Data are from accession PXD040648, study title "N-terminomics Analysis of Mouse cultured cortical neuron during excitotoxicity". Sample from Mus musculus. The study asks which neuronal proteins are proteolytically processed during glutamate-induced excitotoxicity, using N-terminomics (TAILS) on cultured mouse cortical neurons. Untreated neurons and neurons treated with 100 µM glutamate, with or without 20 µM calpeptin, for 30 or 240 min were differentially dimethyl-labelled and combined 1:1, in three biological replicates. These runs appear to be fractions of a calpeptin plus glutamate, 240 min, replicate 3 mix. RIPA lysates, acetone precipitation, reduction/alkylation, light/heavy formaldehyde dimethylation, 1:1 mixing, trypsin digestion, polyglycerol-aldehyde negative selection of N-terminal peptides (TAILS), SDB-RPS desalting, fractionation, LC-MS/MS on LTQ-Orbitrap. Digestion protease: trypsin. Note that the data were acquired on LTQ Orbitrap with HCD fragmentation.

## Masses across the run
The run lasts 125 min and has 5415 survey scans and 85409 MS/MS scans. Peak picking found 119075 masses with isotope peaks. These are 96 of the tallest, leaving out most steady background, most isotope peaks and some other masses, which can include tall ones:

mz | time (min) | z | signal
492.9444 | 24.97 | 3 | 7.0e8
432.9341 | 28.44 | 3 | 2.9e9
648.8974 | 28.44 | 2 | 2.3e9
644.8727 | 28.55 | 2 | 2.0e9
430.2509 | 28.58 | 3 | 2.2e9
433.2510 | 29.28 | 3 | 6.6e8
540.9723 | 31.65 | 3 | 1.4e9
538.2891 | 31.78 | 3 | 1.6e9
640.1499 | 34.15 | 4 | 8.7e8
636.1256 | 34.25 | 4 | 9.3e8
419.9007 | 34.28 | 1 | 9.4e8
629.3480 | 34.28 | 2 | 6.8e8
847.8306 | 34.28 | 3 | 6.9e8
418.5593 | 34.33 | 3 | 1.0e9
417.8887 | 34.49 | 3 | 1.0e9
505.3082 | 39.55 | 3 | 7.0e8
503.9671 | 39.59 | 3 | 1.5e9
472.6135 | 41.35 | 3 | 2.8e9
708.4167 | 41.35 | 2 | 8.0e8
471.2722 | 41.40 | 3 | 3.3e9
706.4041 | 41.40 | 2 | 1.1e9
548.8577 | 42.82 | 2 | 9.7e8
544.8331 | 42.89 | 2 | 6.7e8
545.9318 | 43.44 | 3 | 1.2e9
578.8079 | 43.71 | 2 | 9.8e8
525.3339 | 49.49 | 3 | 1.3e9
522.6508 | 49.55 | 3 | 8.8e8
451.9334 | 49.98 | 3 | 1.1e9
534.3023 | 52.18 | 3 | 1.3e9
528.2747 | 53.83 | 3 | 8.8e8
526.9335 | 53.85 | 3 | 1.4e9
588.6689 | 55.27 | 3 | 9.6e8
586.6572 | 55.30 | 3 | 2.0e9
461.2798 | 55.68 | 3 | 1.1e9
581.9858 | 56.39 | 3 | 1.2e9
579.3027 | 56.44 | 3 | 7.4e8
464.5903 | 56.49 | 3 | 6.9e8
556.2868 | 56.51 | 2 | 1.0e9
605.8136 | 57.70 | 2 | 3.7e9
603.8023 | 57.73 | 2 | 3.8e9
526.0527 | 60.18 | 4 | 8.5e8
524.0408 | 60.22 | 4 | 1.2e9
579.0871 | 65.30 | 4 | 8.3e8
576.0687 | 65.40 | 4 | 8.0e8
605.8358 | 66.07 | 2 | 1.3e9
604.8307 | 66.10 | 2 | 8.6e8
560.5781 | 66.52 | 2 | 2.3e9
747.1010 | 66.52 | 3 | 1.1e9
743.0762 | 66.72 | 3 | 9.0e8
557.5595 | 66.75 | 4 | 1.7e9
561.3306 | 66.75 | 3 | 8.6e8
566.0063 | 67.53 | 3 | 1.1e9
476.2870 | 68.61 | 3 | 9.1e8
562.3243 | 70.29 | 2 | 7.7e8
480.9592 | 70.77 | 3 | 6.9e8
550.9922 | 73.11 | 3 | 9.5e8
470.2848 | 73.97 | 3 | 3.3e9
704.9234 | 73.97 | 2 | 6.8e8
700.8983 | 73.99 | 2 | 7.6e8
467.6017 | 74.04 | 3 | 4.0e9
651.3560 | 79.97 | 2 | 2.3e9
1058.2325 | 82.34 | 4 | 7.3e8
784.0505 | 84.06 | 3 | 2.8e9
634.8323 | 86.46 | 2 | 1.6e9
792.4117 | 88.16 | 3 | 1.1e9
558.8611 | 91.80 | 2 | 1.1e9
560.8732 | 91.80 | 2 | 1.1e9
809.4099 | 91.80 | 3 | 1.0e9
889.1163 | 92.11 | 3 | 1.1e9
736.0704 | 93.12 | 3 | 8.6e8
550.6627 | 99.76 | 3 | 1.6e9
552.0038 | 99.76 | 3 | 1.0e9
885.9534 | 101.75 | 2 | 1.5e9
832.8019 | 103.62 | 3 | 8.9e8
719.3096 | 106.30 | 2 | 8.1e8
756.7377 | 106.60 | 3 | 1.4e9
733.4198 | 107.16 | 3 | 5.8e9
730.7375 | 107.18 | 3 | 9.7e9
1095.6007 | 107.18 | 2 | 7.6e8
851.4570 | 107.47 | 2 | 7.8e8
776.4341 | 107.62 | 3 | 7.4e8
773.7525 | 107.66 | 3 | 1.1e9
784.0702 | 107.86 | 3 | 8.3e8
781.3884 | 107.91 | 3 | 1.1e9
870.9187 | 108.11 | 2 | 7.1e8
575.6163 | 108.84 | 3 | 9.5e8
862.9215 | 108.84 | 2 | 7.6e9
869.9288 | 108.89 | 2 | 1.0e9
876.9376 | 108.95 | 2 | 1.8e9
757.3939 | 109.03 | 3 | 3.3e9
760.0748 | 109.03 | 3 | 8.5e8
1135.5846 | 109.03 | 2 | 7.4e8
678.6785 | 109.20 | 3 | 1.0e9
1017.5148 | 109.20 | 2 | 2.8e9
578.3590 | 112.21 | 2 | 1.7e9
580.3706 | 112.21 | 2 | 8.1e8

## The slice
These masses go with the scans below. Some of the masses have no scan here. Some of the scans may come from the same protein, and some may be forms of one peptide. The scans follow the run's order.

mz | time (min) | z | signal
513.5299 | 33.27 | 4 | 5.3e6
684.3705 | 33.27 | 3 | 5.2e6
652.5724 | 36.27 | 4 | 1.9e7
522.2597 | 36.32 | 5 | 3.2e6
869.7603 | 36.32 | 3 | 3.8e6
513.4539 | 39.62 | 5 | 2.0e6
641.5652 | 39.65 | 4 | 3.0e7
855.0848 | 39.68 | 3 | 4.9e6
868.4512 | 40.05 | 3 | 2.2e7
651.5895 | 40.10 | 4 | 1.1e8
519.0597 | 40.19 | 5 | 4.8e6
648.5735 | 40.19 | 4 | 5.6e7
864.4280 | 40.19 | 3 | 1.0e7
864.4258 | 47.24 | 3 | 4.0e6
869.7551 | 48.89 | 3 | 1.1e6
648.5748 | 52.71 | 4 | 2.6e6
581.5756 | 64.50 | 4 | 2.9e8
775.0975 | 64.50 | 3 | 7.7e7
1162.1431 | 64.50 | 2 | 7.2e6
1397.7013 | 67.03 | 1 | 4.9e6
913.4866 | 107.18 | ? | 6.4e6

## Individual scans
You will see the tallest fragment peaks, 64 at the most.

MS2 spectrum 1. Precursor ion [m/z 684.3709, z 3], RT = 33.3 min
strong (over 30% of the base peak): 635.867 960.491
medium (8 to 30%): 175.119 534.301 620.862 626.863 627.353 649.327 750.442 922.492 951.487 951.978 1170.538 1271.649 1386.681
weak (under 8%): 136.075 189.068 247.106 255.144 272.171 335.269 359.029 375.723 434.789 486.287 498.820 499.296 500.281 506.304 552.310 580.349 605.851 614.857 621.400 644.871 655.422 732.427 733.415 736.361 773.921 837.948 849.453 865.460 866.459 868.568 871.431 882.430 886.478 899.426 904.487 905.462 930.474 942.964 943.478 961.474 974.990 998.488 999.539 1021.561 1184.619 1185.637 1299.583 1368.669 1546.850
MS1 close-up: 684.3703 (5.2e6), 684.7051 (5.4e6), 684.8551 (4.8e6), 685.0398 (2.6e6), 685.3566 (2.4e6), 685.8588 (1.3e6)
Rank 1: [+32.0564]-VGMGQK[+32.0564]DSYVGDEAQSK[+32.0564]R (confidence 90%)
Source protein: Actin, cytoplasmic 1 (Actb, P60710) (or a close relative)
Identified fragments:
- 136.075: imm(Y)
- 175.119: y1
- 189.068: int(GM)
- 335.269: y2
- 375.723: y6^2
- 621.400: y5
- 732.427: y6-18
- 733.415: y6-17
- 750.442: y6
- 773.921: y13^2
- 837.948: y14^2
- 865.460: y7
- 866.459: y15^2
- 904.487: y8-18
- 905.462: y8-17
- 922.492: y8
- 930.474: b17-17^2
- 951.487: y17-18^2
- 951.978: y17-17^2
- 960.491: y17^2
- 1021.561: y9
- 1184.619: y10
- 1271.649: y11
- 1368.669: y12-18
- 1386.681: y12
- 1546.850: y13

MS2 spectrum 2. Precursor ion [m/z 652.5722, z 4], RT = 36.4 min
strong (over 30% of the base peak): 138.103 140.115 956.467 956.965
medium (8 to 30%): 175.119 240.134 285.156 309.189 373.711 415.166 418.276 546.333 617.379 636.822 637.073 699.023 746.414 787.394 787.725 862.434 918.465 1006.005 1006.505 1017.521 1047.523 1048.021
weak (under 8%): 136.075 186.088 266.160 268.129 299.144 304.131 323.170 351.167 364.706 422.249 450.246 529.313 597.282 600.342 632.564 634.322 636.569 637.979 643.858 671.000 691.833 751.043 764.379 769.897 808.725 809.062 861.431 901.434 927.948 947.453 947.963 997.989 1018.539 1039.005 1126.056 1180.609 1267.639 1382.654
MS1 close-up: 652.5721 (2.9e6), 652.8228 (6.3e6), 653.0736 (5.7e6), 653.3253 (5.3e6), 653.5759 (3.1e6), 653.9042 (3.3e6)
Rank 1: [+28.0313]-HQGVM[+15.9949]VGMGQK[+28.0313]DSYVGDEAQSK[+28.0313]R (confidence 90%)
Source protein: Actin, cytoplasmic 1 (Actb, P60710) (or a close relative)
Identified fragments:
- 136.075: imm(Y)
- 138.103: a1
- 175.119: y1
- 186.088: int(QG)
- 266.160: a2
- 285.156: int(QGV)
- 299.144: b5^2
- 304.131: int(GVM[+15.9949])
- 309.189: y5^2
- 364.706: y6-18^2
- 373.711: y6^2
- 418.276: y3
- 422.249: a4
- 450.246: b4
- 529.313: y4-17
- 546.333: y4
- 597.282: b5
- 600.342: y5-17
- 617.379: y5
- 634.322: y11^2
- 636.569: precursor-64^4
- 637.979: y17^3
- 671.000: y18^3
- 691.833: y12^2
- 746.414: y6
- 769.897: y13^2
- 861.431: y7
- 862.434: y15^2
- 901.434: y8-17
- 918.465: y8
- 927.948: y16^2
- 947.453: y17-18^2
- 947.963: y17-17^2
- 956.467: y17^2
- 956.965: y17^2 13C
- 1006.005: y18^2
- 1006.505: y18^2 13C
- 1017.521: y9
- 1180.609: y10
- 1267.639: y11
- 1382.654: y12

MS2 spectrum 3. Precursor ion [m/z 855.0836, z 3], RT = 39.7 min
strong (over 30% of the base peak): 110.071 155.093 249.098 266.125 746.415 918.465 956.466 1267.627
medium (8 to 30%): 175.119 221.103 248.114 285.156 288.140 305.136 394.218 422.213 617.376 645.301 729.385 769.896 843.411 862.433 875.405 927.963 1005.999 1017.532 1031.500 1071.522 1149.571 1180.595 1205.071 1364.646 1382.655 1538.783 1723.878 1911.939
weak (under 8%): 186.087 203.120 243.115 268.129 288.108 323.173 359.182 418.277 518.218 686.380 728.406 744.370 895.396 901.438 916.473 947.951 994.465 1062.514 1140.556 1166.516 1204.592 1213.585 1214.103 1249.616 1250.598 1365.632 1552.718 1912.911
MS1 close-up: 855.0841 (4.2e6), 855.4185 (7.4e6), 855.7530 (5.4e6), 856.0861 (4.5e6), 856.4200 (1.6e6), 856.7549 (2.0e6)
Against scan 2, this peptide measures about 44.03 Da lighter. Shared peaks include that scan's y10, y11, y12, y13^2, y15^2, y16^2, y17^2 and y18^2.
Rank 1: HQGVMVGMGQK[+28.0313]DSYVGDEAQSK[+28.0313]R (confidence 90%)
Source protein: Actin, cytoplasmic 1 (Actb, P60710) (or a close relative)
Identified fragments:
- 110.071: imm(H)
- 175.119: y1
- 186.087: int(QG)
- 248.114: b2-18
- 249.098: b2-17
- 266.125: b2
- 268.129: b5-18^2
- 285.156: int(QGV)
- 288.140: int(GVM)
- 305.136: b3-18
- 394.218: a4
- 418.277: y3
- 422.213: b4
- 617.376: y5
- 728.406: y6-18
- 729.385: y6-17
- 746.415: y6
- 769.896: y13^2
- 862.433: y15^2
- 901.438: y8-17
- 918.465: y8
- 927.963: y16^2
- 947.951: y17-17^2
- 956.466: y17^2
- 1005.999: y18^2
- 1017.532: y9
- 1062.514: y19-18^2
- 1071.522: y19^2
- 1140.556: y21-18^2
- 1149.571: y21^2
- 1180.595: y10
- 1204.592: y22-18^2
- 1205.071: y22-17^2
- 1213.585: y22^2
- 1249.616: y11-18
- 1250.598: y11-17
- 1267.627: y11
- 1364.646: y12-18
- 1365.632: b13-18
- 1382.655: y12
- 1538.783: y13
- 1911.939: y17

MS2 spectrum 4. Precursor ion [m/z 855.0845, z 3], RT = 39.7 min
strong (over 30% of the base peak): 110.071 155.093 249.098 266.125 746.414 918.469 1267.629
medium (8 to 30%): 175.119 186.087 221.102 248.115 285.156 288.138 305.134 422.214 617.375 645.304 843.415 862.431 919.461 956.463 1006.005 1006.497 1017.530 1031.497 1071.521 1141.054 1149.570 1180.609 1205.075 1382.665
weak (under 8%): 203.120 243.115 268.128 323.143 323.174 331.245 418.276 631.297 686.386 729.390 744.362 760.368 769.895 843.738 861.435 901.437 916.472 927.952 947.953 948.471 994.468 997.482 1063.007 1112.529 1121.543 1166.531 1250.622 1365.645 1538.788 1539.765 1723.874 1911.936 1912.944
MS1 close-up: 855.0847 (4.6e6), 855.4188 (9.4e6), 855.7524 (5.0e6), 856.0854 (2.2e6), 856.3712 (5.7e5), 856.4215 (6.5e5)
Same precursor as scan 3 and at about the same time. Shared peaks include that scan's y13^2, y15^2, y16^2, y17, y17^2, y18^2, y19^2 and y21^2.
Rank 1: HQGVMVGMGQK[+28.0313]DSYVGDEAQSK[+28.0313]R (confidence 90%)
Source protein: Actin, cytoplasmic 1 (Actb, P60710) (or a close relative)
Identified fragments:
- 110.071: imm(H)
- 175.119: y1
- 186.087: int(QG)
- 248.115: b2-18
- 249.098: b2-17
- 266.125: b2
- 268.128: b5-18^2
- 285.156: int(QGV)
- 288.138: int(GVM)
- 305.134: b3-18
- 323.143: b3
- 331.245: y2
- 418.276: y3
- 422.214: b4
- 617.375: y5
- 729.390: y6-17
- 746.414: y6
- 769.895: y13^2
- 843.415: y7-18
- 861.435: y7
- 862.431: y15^2
- 901.437: y8-17
- 918.469: y8
- 927.952: y16^2
- 947.953: y17-17^2
- 956.463: y17^2
- 997.482: y18-17^2
- 1006.005: y18^2
- 1017.530: y9
- 1063.007: y19-17^2
- 1071.521: y19^2
- 1112.529: y20-17^2
- 1141.054: y21-17^2
- 1149.570: y21^2
- 1180.609: y10
- 1205.075: y22-17^2
- 1250.622: y11-17
- 1267.629: y11
- 1365.645: b13-18
- 1382.665: y12
- 1538.788: y13
- 1723.874: y15
- 1911.936: y17
- 1912.944: y17 13C

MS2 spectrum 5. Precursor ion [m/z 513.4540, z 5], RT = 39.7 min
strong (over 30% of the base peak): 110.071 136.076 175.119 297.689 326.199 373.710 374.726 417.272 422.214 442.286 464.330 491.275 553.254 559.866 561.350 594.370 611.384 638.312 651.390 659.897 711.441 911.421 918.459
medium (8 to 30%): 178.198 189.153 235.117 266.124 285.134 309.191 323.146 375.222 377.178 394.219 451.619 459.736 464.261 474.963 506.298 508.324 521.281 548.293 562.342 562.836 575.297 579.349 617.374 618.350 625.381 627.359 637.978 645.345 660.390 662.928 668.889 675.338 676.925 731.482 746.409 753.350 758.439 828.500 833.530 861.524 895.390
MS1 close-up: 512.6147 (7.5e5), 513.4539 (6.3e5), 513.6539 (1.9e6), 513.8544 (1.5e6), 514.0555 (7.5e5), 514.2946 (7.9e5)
Rank 1: HQGVMVGMGQK[+28.0313]DSYVGDEAQSK[+28.0313]R (confidence 35%)
Source protein: Actin, cytoplasmic 1 (Actb, P60710) (or a close relative), if the peptide is right
Identified fragments:
- 110.071: imm(H)
- 136.076: imm(Y)
- 175.119: y1
- 266.124: b2
- 309.191: y5^2
- 323.146: b3
- 373.710: y6^2
- 394.219: a4
- 422.214: b4
- 459.736: y8^2
- 553.254: b5
- 575.297: y15^3
- 617.374: y5
- 637.978: y17^3
- 638.312: y17^3 13C
- 746.409: y6
- 918.459: y8

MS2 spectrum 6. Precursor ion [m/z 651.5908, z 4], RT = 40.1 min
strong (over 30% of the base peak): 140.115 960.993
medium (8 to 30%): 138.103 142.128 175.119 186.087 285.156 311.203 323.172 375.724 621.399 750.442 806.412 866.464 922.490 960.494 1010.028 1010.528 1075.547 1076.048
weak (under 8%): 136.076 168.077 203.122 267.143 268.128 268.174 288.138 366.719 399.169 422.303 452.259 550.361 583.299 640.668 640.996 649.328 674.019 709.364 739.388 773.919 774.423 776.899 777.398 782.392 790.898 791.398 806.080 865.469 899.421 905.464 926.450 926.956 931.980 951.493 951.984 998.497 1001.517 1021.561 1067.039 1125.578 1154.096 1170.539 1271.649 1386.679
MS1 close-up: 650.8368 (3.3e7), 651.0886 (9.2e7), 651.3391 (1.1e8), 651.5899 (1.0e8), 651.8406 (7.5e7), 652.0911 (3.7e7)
Relative to scan 1, the neutral mass is about 552.24 Da heavier. Recurring here: that scan's y7, y8, y9, y11, y12, y13^2, y15^2 and y17^2.
Rank 1: [+32.0564]-HQGVMVGMGQK[+32.0564]DSYVGDEAQSK[+32.0564]R (confidence 90%)
Source protein: Actin, cytoplasmic 1 (Actb, P60710) (or a close relative)
Identified fragments:
- 136.076: imm(Y)
- 142.128: a1
- 175.119: y1
- 285.156: int(QGV)
- 288.138: int(GVM)
- 311.203: y5^2
- 366.719: y6-18^2
- 375.724: y6^2
- 422.303: y3
- 550.361: y4
- 621.399: y5
- 640.668: y17^3
- 750.442: y6
- 773.919: y13^2
- 774.423: y13^2 13C
- 865.469: y7
- 866.464: y15^2
- 905.464: y8-17
- 922.490: y8
- 931.980: y16^2
- 951.493: y17-18^2
- 951.984: y17-17^2
- 960.494: y17^2
- 960.993: y17^2 13C
- 1001.517: y18-17^2
- 1010.028: y18^2
- 1010.528: y18^2 13C
- 1021.561: y9
- 1067.039: y19-17^2
- 1075.547: y19^2
- 1076.048: y19^2 13C
- 1271.649: y11
- 1386.679: y12

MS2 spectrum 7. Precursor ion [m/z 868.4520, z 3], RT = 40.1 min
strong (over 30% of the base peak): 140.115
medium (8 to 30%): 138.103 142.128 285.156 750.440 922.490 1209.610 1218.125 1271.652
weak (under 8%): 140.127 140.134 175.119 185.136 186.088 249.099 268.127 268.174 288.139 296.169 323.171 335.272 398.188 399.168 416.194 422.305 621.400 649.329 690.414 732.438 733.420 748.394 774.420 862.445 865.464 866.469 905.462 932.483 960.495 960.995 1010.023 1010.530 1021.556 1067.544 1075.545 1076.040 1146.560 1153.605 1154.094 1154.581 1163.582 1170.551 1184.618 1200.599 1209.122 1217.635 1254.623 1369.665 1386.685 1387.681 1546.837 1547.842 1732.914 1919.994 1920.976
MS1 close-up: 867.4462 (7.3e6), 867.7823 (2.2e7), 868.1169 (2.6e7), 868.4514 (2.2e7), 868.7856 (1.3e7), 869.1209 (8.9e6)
The same neutral mass as scan 6, in a different charge state and at about the same time. Recurring here: that scan's y8, y9, y11, y12, y15^2, y17^2, y18^2 and y19^2.
Rank 1: [+32.0564]-HQGVMVGMGQK[+32.0564]DSYVGDEAQSK[+32.0564]R (confidence 90%)
Source protein: Actin, cytoplasmic 1 (Actb, P60710) (or a close relative)
Identified fragments:
- 142.128: a1
- 175.119: y1
- 285.156: int(QGV)
- 288.139: int(GVM)
- 335.272: y2
- 416.194: int(QGVM)
- 422.305: y3
- 621.400: y5
- 732.438: y6-18
- 733.420: y6-17
- 750.440: y6
- 862.445: precursor-18^3
- 865.464: y7
- 866.469: y15^2
- 905.462: y8-17
- 922.490: y8
- 960.495: y17^2
- 960.995: y17^2 13C
- 1010.023: y18^2
- 1010.530: y18^2 13C
- 1021.556: y9
- 1075.545: y19^2
- 1076.040: y19^2 13C
- 1153.605: y21^2
- 1184.618: y10
- 1209.122: y22-17^2
- 1217.635: y22^2
- 1254.623: y11-17
- 1271.652: y11
- 1369.665: y12-17
- 1386.685: y12
- 1387.681: y12 13C
- 1546.837: y13
- 1547.842: y13 13C
- 1919.994: y17

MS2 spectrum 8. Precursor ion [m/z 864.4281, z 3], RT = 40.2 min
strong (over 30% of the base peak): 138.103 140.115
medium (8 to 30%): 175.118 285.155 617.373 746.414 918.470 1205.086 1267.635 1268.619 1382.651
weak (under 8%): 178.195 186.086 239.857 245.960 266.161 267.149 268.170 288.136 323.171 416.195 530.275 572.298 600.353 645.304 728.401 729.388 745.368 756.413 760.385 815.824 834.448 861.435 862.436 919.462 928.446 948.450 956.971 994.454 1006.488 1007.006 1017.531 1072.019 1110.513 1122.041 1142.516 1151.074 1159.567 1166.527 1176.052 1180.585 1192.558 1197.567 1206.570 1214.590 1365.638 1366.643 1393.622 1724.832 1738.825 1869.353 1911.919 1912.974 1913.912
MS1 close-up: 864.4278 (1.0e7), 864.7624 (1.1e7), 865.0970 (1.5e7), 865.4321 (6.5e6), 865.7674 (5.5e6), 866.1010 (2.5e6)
Relative to scan 4, this peptide measures about 28.03 Da heavier. Shared peaks include that scan's y7, y8, y9, y10, y11, y12, y15^2 and y17.
Rank 1: [+28.0313]-HQGVMVGMGQK[+28.0313]DSYVGDEAQSK[+28.0313]R (confidence 90%)
Source protein: Actin, cytoplasmic 1 (Actb, P60710) (or a close relative)
Identified fragments:
- 138.103: a1
- 175.118: y1
- 186.086: int(QG)
- 266.161: a2
- 285.155: int(QGV)
- 288.136: int(GVM)
- 416.195: int(QGVM)
- 600.353: y5-17
- 617.373: y5
- 728.401: y6-18
- 729.388: y6-17
- 746.414: y6
- 861.435: y7
- 862.436: y15^2
- 918.470: y8
- 1017.531: y9
- 1180.585: y10
- 1205.086: y22-17^2
- 1267.635: y11
- 1365.638: y12-17
- 1366.643: y12-17 13C
- 1382.651: y12
- 1911.919: y17

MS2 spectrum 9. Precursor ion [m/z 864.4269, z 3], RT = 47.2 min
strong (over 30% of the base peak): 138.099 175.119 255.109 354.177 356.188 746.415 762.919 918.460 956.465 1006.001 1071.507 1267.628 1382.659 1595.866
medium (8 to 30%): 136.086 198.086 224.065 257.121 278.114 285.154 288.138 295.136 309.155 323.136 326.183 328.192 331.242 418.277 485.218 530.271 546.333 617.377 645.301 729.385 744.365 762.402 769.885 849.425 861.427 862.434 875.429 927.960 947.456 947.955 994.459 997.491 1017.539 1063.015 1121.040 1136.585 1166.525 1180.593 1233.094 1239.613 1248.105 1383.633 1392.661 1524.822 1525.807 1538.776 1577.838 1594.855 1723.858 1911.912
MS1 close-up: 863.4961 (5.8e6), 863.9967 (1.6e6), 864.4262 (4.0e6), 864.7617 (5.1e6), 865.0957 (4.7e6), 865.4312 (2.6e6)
The same precursor as scan 8, but 7 min later. The peaks in common include that scan's y7, y8, y9, y10, y11, y12, y15^2 and y17.
Rank 1: [+28.0313]-HQGVMVGMGQK[+28.0313]DSYVGDEAQSK[+28.0313]R (confidence 90%)
Source protein: Actin, cytoplasmic 1 (Actb, P60710) (or a close relative)
Identified fragments:
- 175.119: y1
- 285.154: int(QGV)
- 288.138: int(GVM)
- 331.242: y2
- 418.277: y3
- 546.333: y4
- 617.377: y5
- 729.385: y6-17
- 746.415: y6
- 769.885: y13^2
- 861.427: y7
- 862.434: y15^2
- 918.460: y8
- 927.960: y16^2
- 947.456: y17-18^2
- 947.955: y17-17^2
- 956.465: y17^2
- 997.491: y18-17^2
- 1006.001: y18^2
- 1017.539: y9
- 1063.015: y19-17^2
- 1071.507: y19^2
- 1121.040: y20^2
- 1180.593: y10
- 1267.628: y11
- 1382.659: y12
- 1538.776: y13
- 1723.858: y15
- 1911.912: y17

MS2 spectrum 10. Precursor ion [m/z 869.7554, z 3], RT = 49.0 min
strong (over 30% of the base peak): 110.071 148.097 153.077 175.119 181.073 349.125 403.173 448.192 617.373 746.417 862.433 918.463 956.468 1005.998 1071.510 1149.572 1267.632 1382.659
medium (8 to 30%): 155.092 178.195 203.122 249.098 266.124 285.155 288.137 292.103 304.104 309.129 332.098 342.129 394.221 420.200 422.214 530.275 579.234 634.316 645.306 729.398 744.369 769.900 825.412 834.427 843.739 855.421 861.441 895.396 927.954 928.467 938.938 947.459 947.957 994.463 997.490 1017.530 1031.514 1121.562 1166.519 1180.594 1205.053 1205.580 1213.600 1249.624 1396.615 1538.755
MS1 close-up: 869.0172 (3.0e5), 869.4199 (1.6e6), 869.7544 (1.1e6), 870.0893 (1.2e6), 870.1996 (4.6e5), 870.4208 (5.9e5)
Same neutral mass as scan 2, at another charge, but 13 min later. The peaks in common include scan 2's y11, y11^2, y12, y13^2, y15^2, y16^2, y17^2 and y18^2.
Rank 1: [+28.0313]-HQGVM[+15.9949]VGMGQK[+28.0313]DSYVGDEAQSK[+28.0313]R (confidence 90%)
Source protein: Actin, cytoplasmic 1 (Actb, P60710) (or a close relative)
Identified fragments:
- 110.071: imm(H)
- 175.119: y1
- 285.155: int(QGV)
- 288.137: int(VGM)
- 422.214: y7-18^2
- 617.373: y5
- 634.316: y11^2
- 746.417: y6
- 769.900: y13^2
- 825.412: y14-17^2
- 861.441: y7
- 862.433: y15^2
- 918.463: y8
- 927.954: y16^2
- 947.459: y17-18^2
- 947.957: y17-17^2
- 956.468: y17^2
- 997.490: y18-17^2
- 1005.998: y18^2
- 1017.530: y9
- 1180.594: y10
- 1249.624: y11-18
- 1267.632: y11
- 1382.659: y12

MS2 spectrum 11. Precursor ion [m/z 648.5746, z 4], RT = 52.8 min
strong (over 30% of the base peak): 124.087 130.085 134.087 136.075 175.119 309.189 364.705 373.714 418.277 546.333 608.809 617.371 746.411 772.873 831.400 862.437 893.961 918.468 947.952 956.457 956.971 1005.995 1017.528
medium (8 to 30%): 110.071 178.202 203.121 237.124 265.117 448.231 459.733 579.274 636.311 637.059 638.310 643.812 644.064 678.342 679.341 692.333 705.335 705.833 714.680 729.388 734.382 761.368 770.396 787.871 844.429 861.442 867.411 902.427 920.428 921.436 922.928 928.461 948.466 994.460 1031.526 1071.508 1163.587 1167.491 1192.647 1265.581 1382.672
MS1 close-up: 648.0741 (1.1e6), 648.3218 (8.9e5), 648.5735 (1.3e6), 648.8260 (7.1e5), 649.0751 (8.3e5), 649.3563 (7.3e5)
The same neutral mass as scan 8, in a different charge state, but 13 min later. The peaks in common include scan 8's y1, y5, y6, y7, y8, y9, y12 and y15^2.
Rank 1: [+28.0313]-HQGVMVGMGQK[+28.0313]DSYVGDEAQSK[+28.0313]R (confidence 90%)
Source protein: Actin, cytoplasmic 1 (Actb, P60710) (or a close relative)
Identified fragments:
- 110.071: imm(H)
- 136.075: imm(Y)
- 175.119: y1
- 309.189: y5^2
- 364.705: y6-18^2
- 373.714: y6^2
- 418.277: y3
- 459.733: y8^2
- 546.333: y4
- 617.371: y5
- 644.064: precursor-18^4
- 714.680: y19^3
- 729.388: y6-17
- 746.411: y6
- 761.368: y13-17^2
- 787.871: b14^2
- 861.442: y7
- 862.437: y15^2
- 918.468: y8
- 947.952: y17-17^2
- 956.457: y17^2
- 1005.995: y18^2
- 1017.528: y9
- 1071.508: y19^2
- 1382.672: y12

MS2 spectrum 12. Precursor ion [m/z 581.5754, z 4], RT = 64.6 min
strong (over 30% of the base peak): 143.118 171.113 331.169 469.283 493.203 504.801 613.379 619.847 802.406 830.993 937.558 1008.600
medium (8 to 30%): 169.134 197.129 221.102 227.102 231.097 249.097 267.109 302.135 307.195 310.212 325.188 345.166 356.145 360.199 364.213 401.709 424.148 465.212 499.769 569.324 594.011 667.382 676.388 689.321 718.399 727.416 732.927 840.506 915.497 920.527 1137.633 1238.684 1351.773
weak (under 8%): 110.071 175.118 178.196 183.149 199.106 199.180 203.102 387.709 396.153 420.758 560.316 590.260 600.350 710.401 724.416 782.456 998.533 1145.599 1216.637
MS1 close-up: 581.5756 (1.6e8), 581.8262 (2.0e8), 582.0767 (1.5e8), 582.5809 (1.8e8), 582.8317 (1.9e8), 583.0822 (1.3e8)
Rank 1: VAPEEHPVLLTEAPLNPK[+28.0313]ANR (confidence 90%)
Source protein: Actin, cytoplasmic 1 (Actb, P60710) (or a close relative)
Identified fragments:
- 110.071: imm(H)
- 143.118: a2
- 169.134: int(PV-28)
- 171.113: b2
- 175.118: y1
- 197.129: int(PV)
- 199.106: int(PE-28)
- 203.102: int(TE-28)
- 227.102: int(PE)
- 231.097: int(TE)
- 249.097: int(EH-18)
- 267.109: int(EH)
- 302.135: int(TEA)
- 307.195: y5^2
- 310.212: int(PVL)
- 325.188: int(PLN)
- 356.145: int(PEE)
- 360.199: y3
- 364.213: y6^2
- 396.153: int(EEH)
- 420.758: y7^2
- 469.283: y8^2
- 493.203: int(PEEH)
- 504.801: y9^2
- 560.316: y10-18^2
- 569.324: y10^2
- 590.260: int(PEEHP)
- 613.379: y5
- 619.847: y11^2
- 667.382: y12-18^2
- 676.388: y12^2
- 689.321: int(PEEHPV)
- 710.401: y6-17
- 718.399: y19^3
- 724.416: y13-17^2
- 727.416: y6
- 732.927: y13^2
- 782.456: y14^2
- 830.993: y15^2
- 840.506: y7
- 920.527: y8-17
- 937.558: y8
- 1008.600: y9
- 1137.633: y10
- 1238.684: y11
- 1351.773: y12

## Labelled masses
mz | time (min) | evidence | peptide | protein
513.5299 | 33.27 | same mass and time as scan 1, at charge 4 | [+32.0564]-VGMGQK[+32.0564]DSYVGDEAQSK[+32.0564]R | Actb (or a close relative)
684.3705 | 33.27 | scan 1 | [+32.0564]-VGMGQK[+32.0564]DSYVGDEAQSK[+32.0564]R | Actb (or a close relative)
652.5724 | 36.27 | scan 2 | [+28.0313]-HQGVM[+15.9949]VGMGQK[+28.0313]DSYVGDEAQSK[+28.0313]R | Actb (or a close relative)
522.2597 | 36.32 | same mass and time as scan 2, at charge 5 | [+28.0313]-HQGVM[+15.9949]VGMGQK[+28.0313]DSYVGDEAQSK[+28.0313]R | Actb (or a close relative)
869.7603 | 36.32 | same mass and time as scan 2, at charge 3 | [+28.0313]-HQGVM[+15.9949]VGMGQK[+28.0313]DSYVGDEAQSK[+28.0313]R | Actb (or a close relative)
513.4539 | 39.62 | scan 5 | HQGVMVGMGQK[+28.0313]DSYVGDEAQSK[+28.0313]R (only a guess) | Actb (or a close relative), if the peptide is right
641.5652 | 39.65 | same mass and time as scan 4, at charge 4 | HQGVMVGMGQK[+28.0313]DSYVGDEAQSK[+28.0313]R | Actb (or a close relative)
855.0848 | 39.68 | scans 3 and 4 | HQGVMVGMGQK[+28.0313]DSYVGDEAQSK[+28.0313]R | Actb (or a close relative)
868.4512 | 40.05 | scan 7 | [+32.0564]-HQGVMVGMGQK[+32.0564]DSYVGDEAQSK[+32.0564]R | Actb (or a close relative)
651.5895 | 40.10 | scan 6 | [+32.0564]-HQGVMVGMGQK[+32.0564]DSYVGDEAQSK[+32.0564]R | Actb (or a close relative)
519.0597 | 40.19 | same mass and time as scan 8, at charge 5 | [+28.0313]-HQGVMVGMGQK[+28.0313]DSYVGDEAQSK[+28.0313]R | Actb (or a close relative)
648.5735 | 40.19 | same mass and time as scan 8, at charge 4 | [+28.0313]-HQGVMVGMGQK[+28.0313]DSYVGDEAQSK[+28.0313]R | Actb (or a close relative)
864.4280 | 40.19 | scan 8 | [+28.0313]-HQGVMVGMGQK[+28.0313]DSYVGDEAQSK[+28.0313]R | Actb (or a close relative)
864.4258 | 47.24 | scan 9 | [+28.0313]-HQGVMVGMGQK[+28.0313]DSYVGDEAQSK[+28.0313]R | Actb (or a close relative)
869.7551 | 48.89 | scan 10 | [+28.0313]-HQGVM[+15.9949]VGMGQK[+28.0313]DSYVGDEAQSK[+28.0313]R | Actb (or a close relative)
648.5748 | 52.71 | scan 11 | [+28.0313]-HQGVMVGMGQK[+28.0313]DSYVGDEAQSK[+28.0313]R | Actb (or a close relative)
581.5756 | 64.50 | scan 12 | VAPEEHPVLLTEAPLNPK[+28.0313]ANR | Actb (or a close relative)
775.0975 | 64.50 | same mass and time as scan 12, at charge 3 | VAPEEHPVLLTEAPLNPK[+28.0313]ANR | Actb (or a close relative)
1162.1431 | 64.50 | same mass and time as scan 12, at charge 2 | VAPEEHPVLLTEAPLNPK[+28.0313]ANR | Actb (or a close relative)
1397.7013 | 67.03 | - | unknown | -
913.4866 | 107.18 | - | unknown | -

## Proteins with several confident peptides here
- Scans 1, 2, 3, 4, 6, 7, 8, 9, 10, 11 and 12: 3 peptides of Actin, cytoplasmic 1 (Actb, P60710). These scans cover residues 40-62 and 96-116 of its 375 residues. Each could also come from a close relative. Scan 5 may belong here too.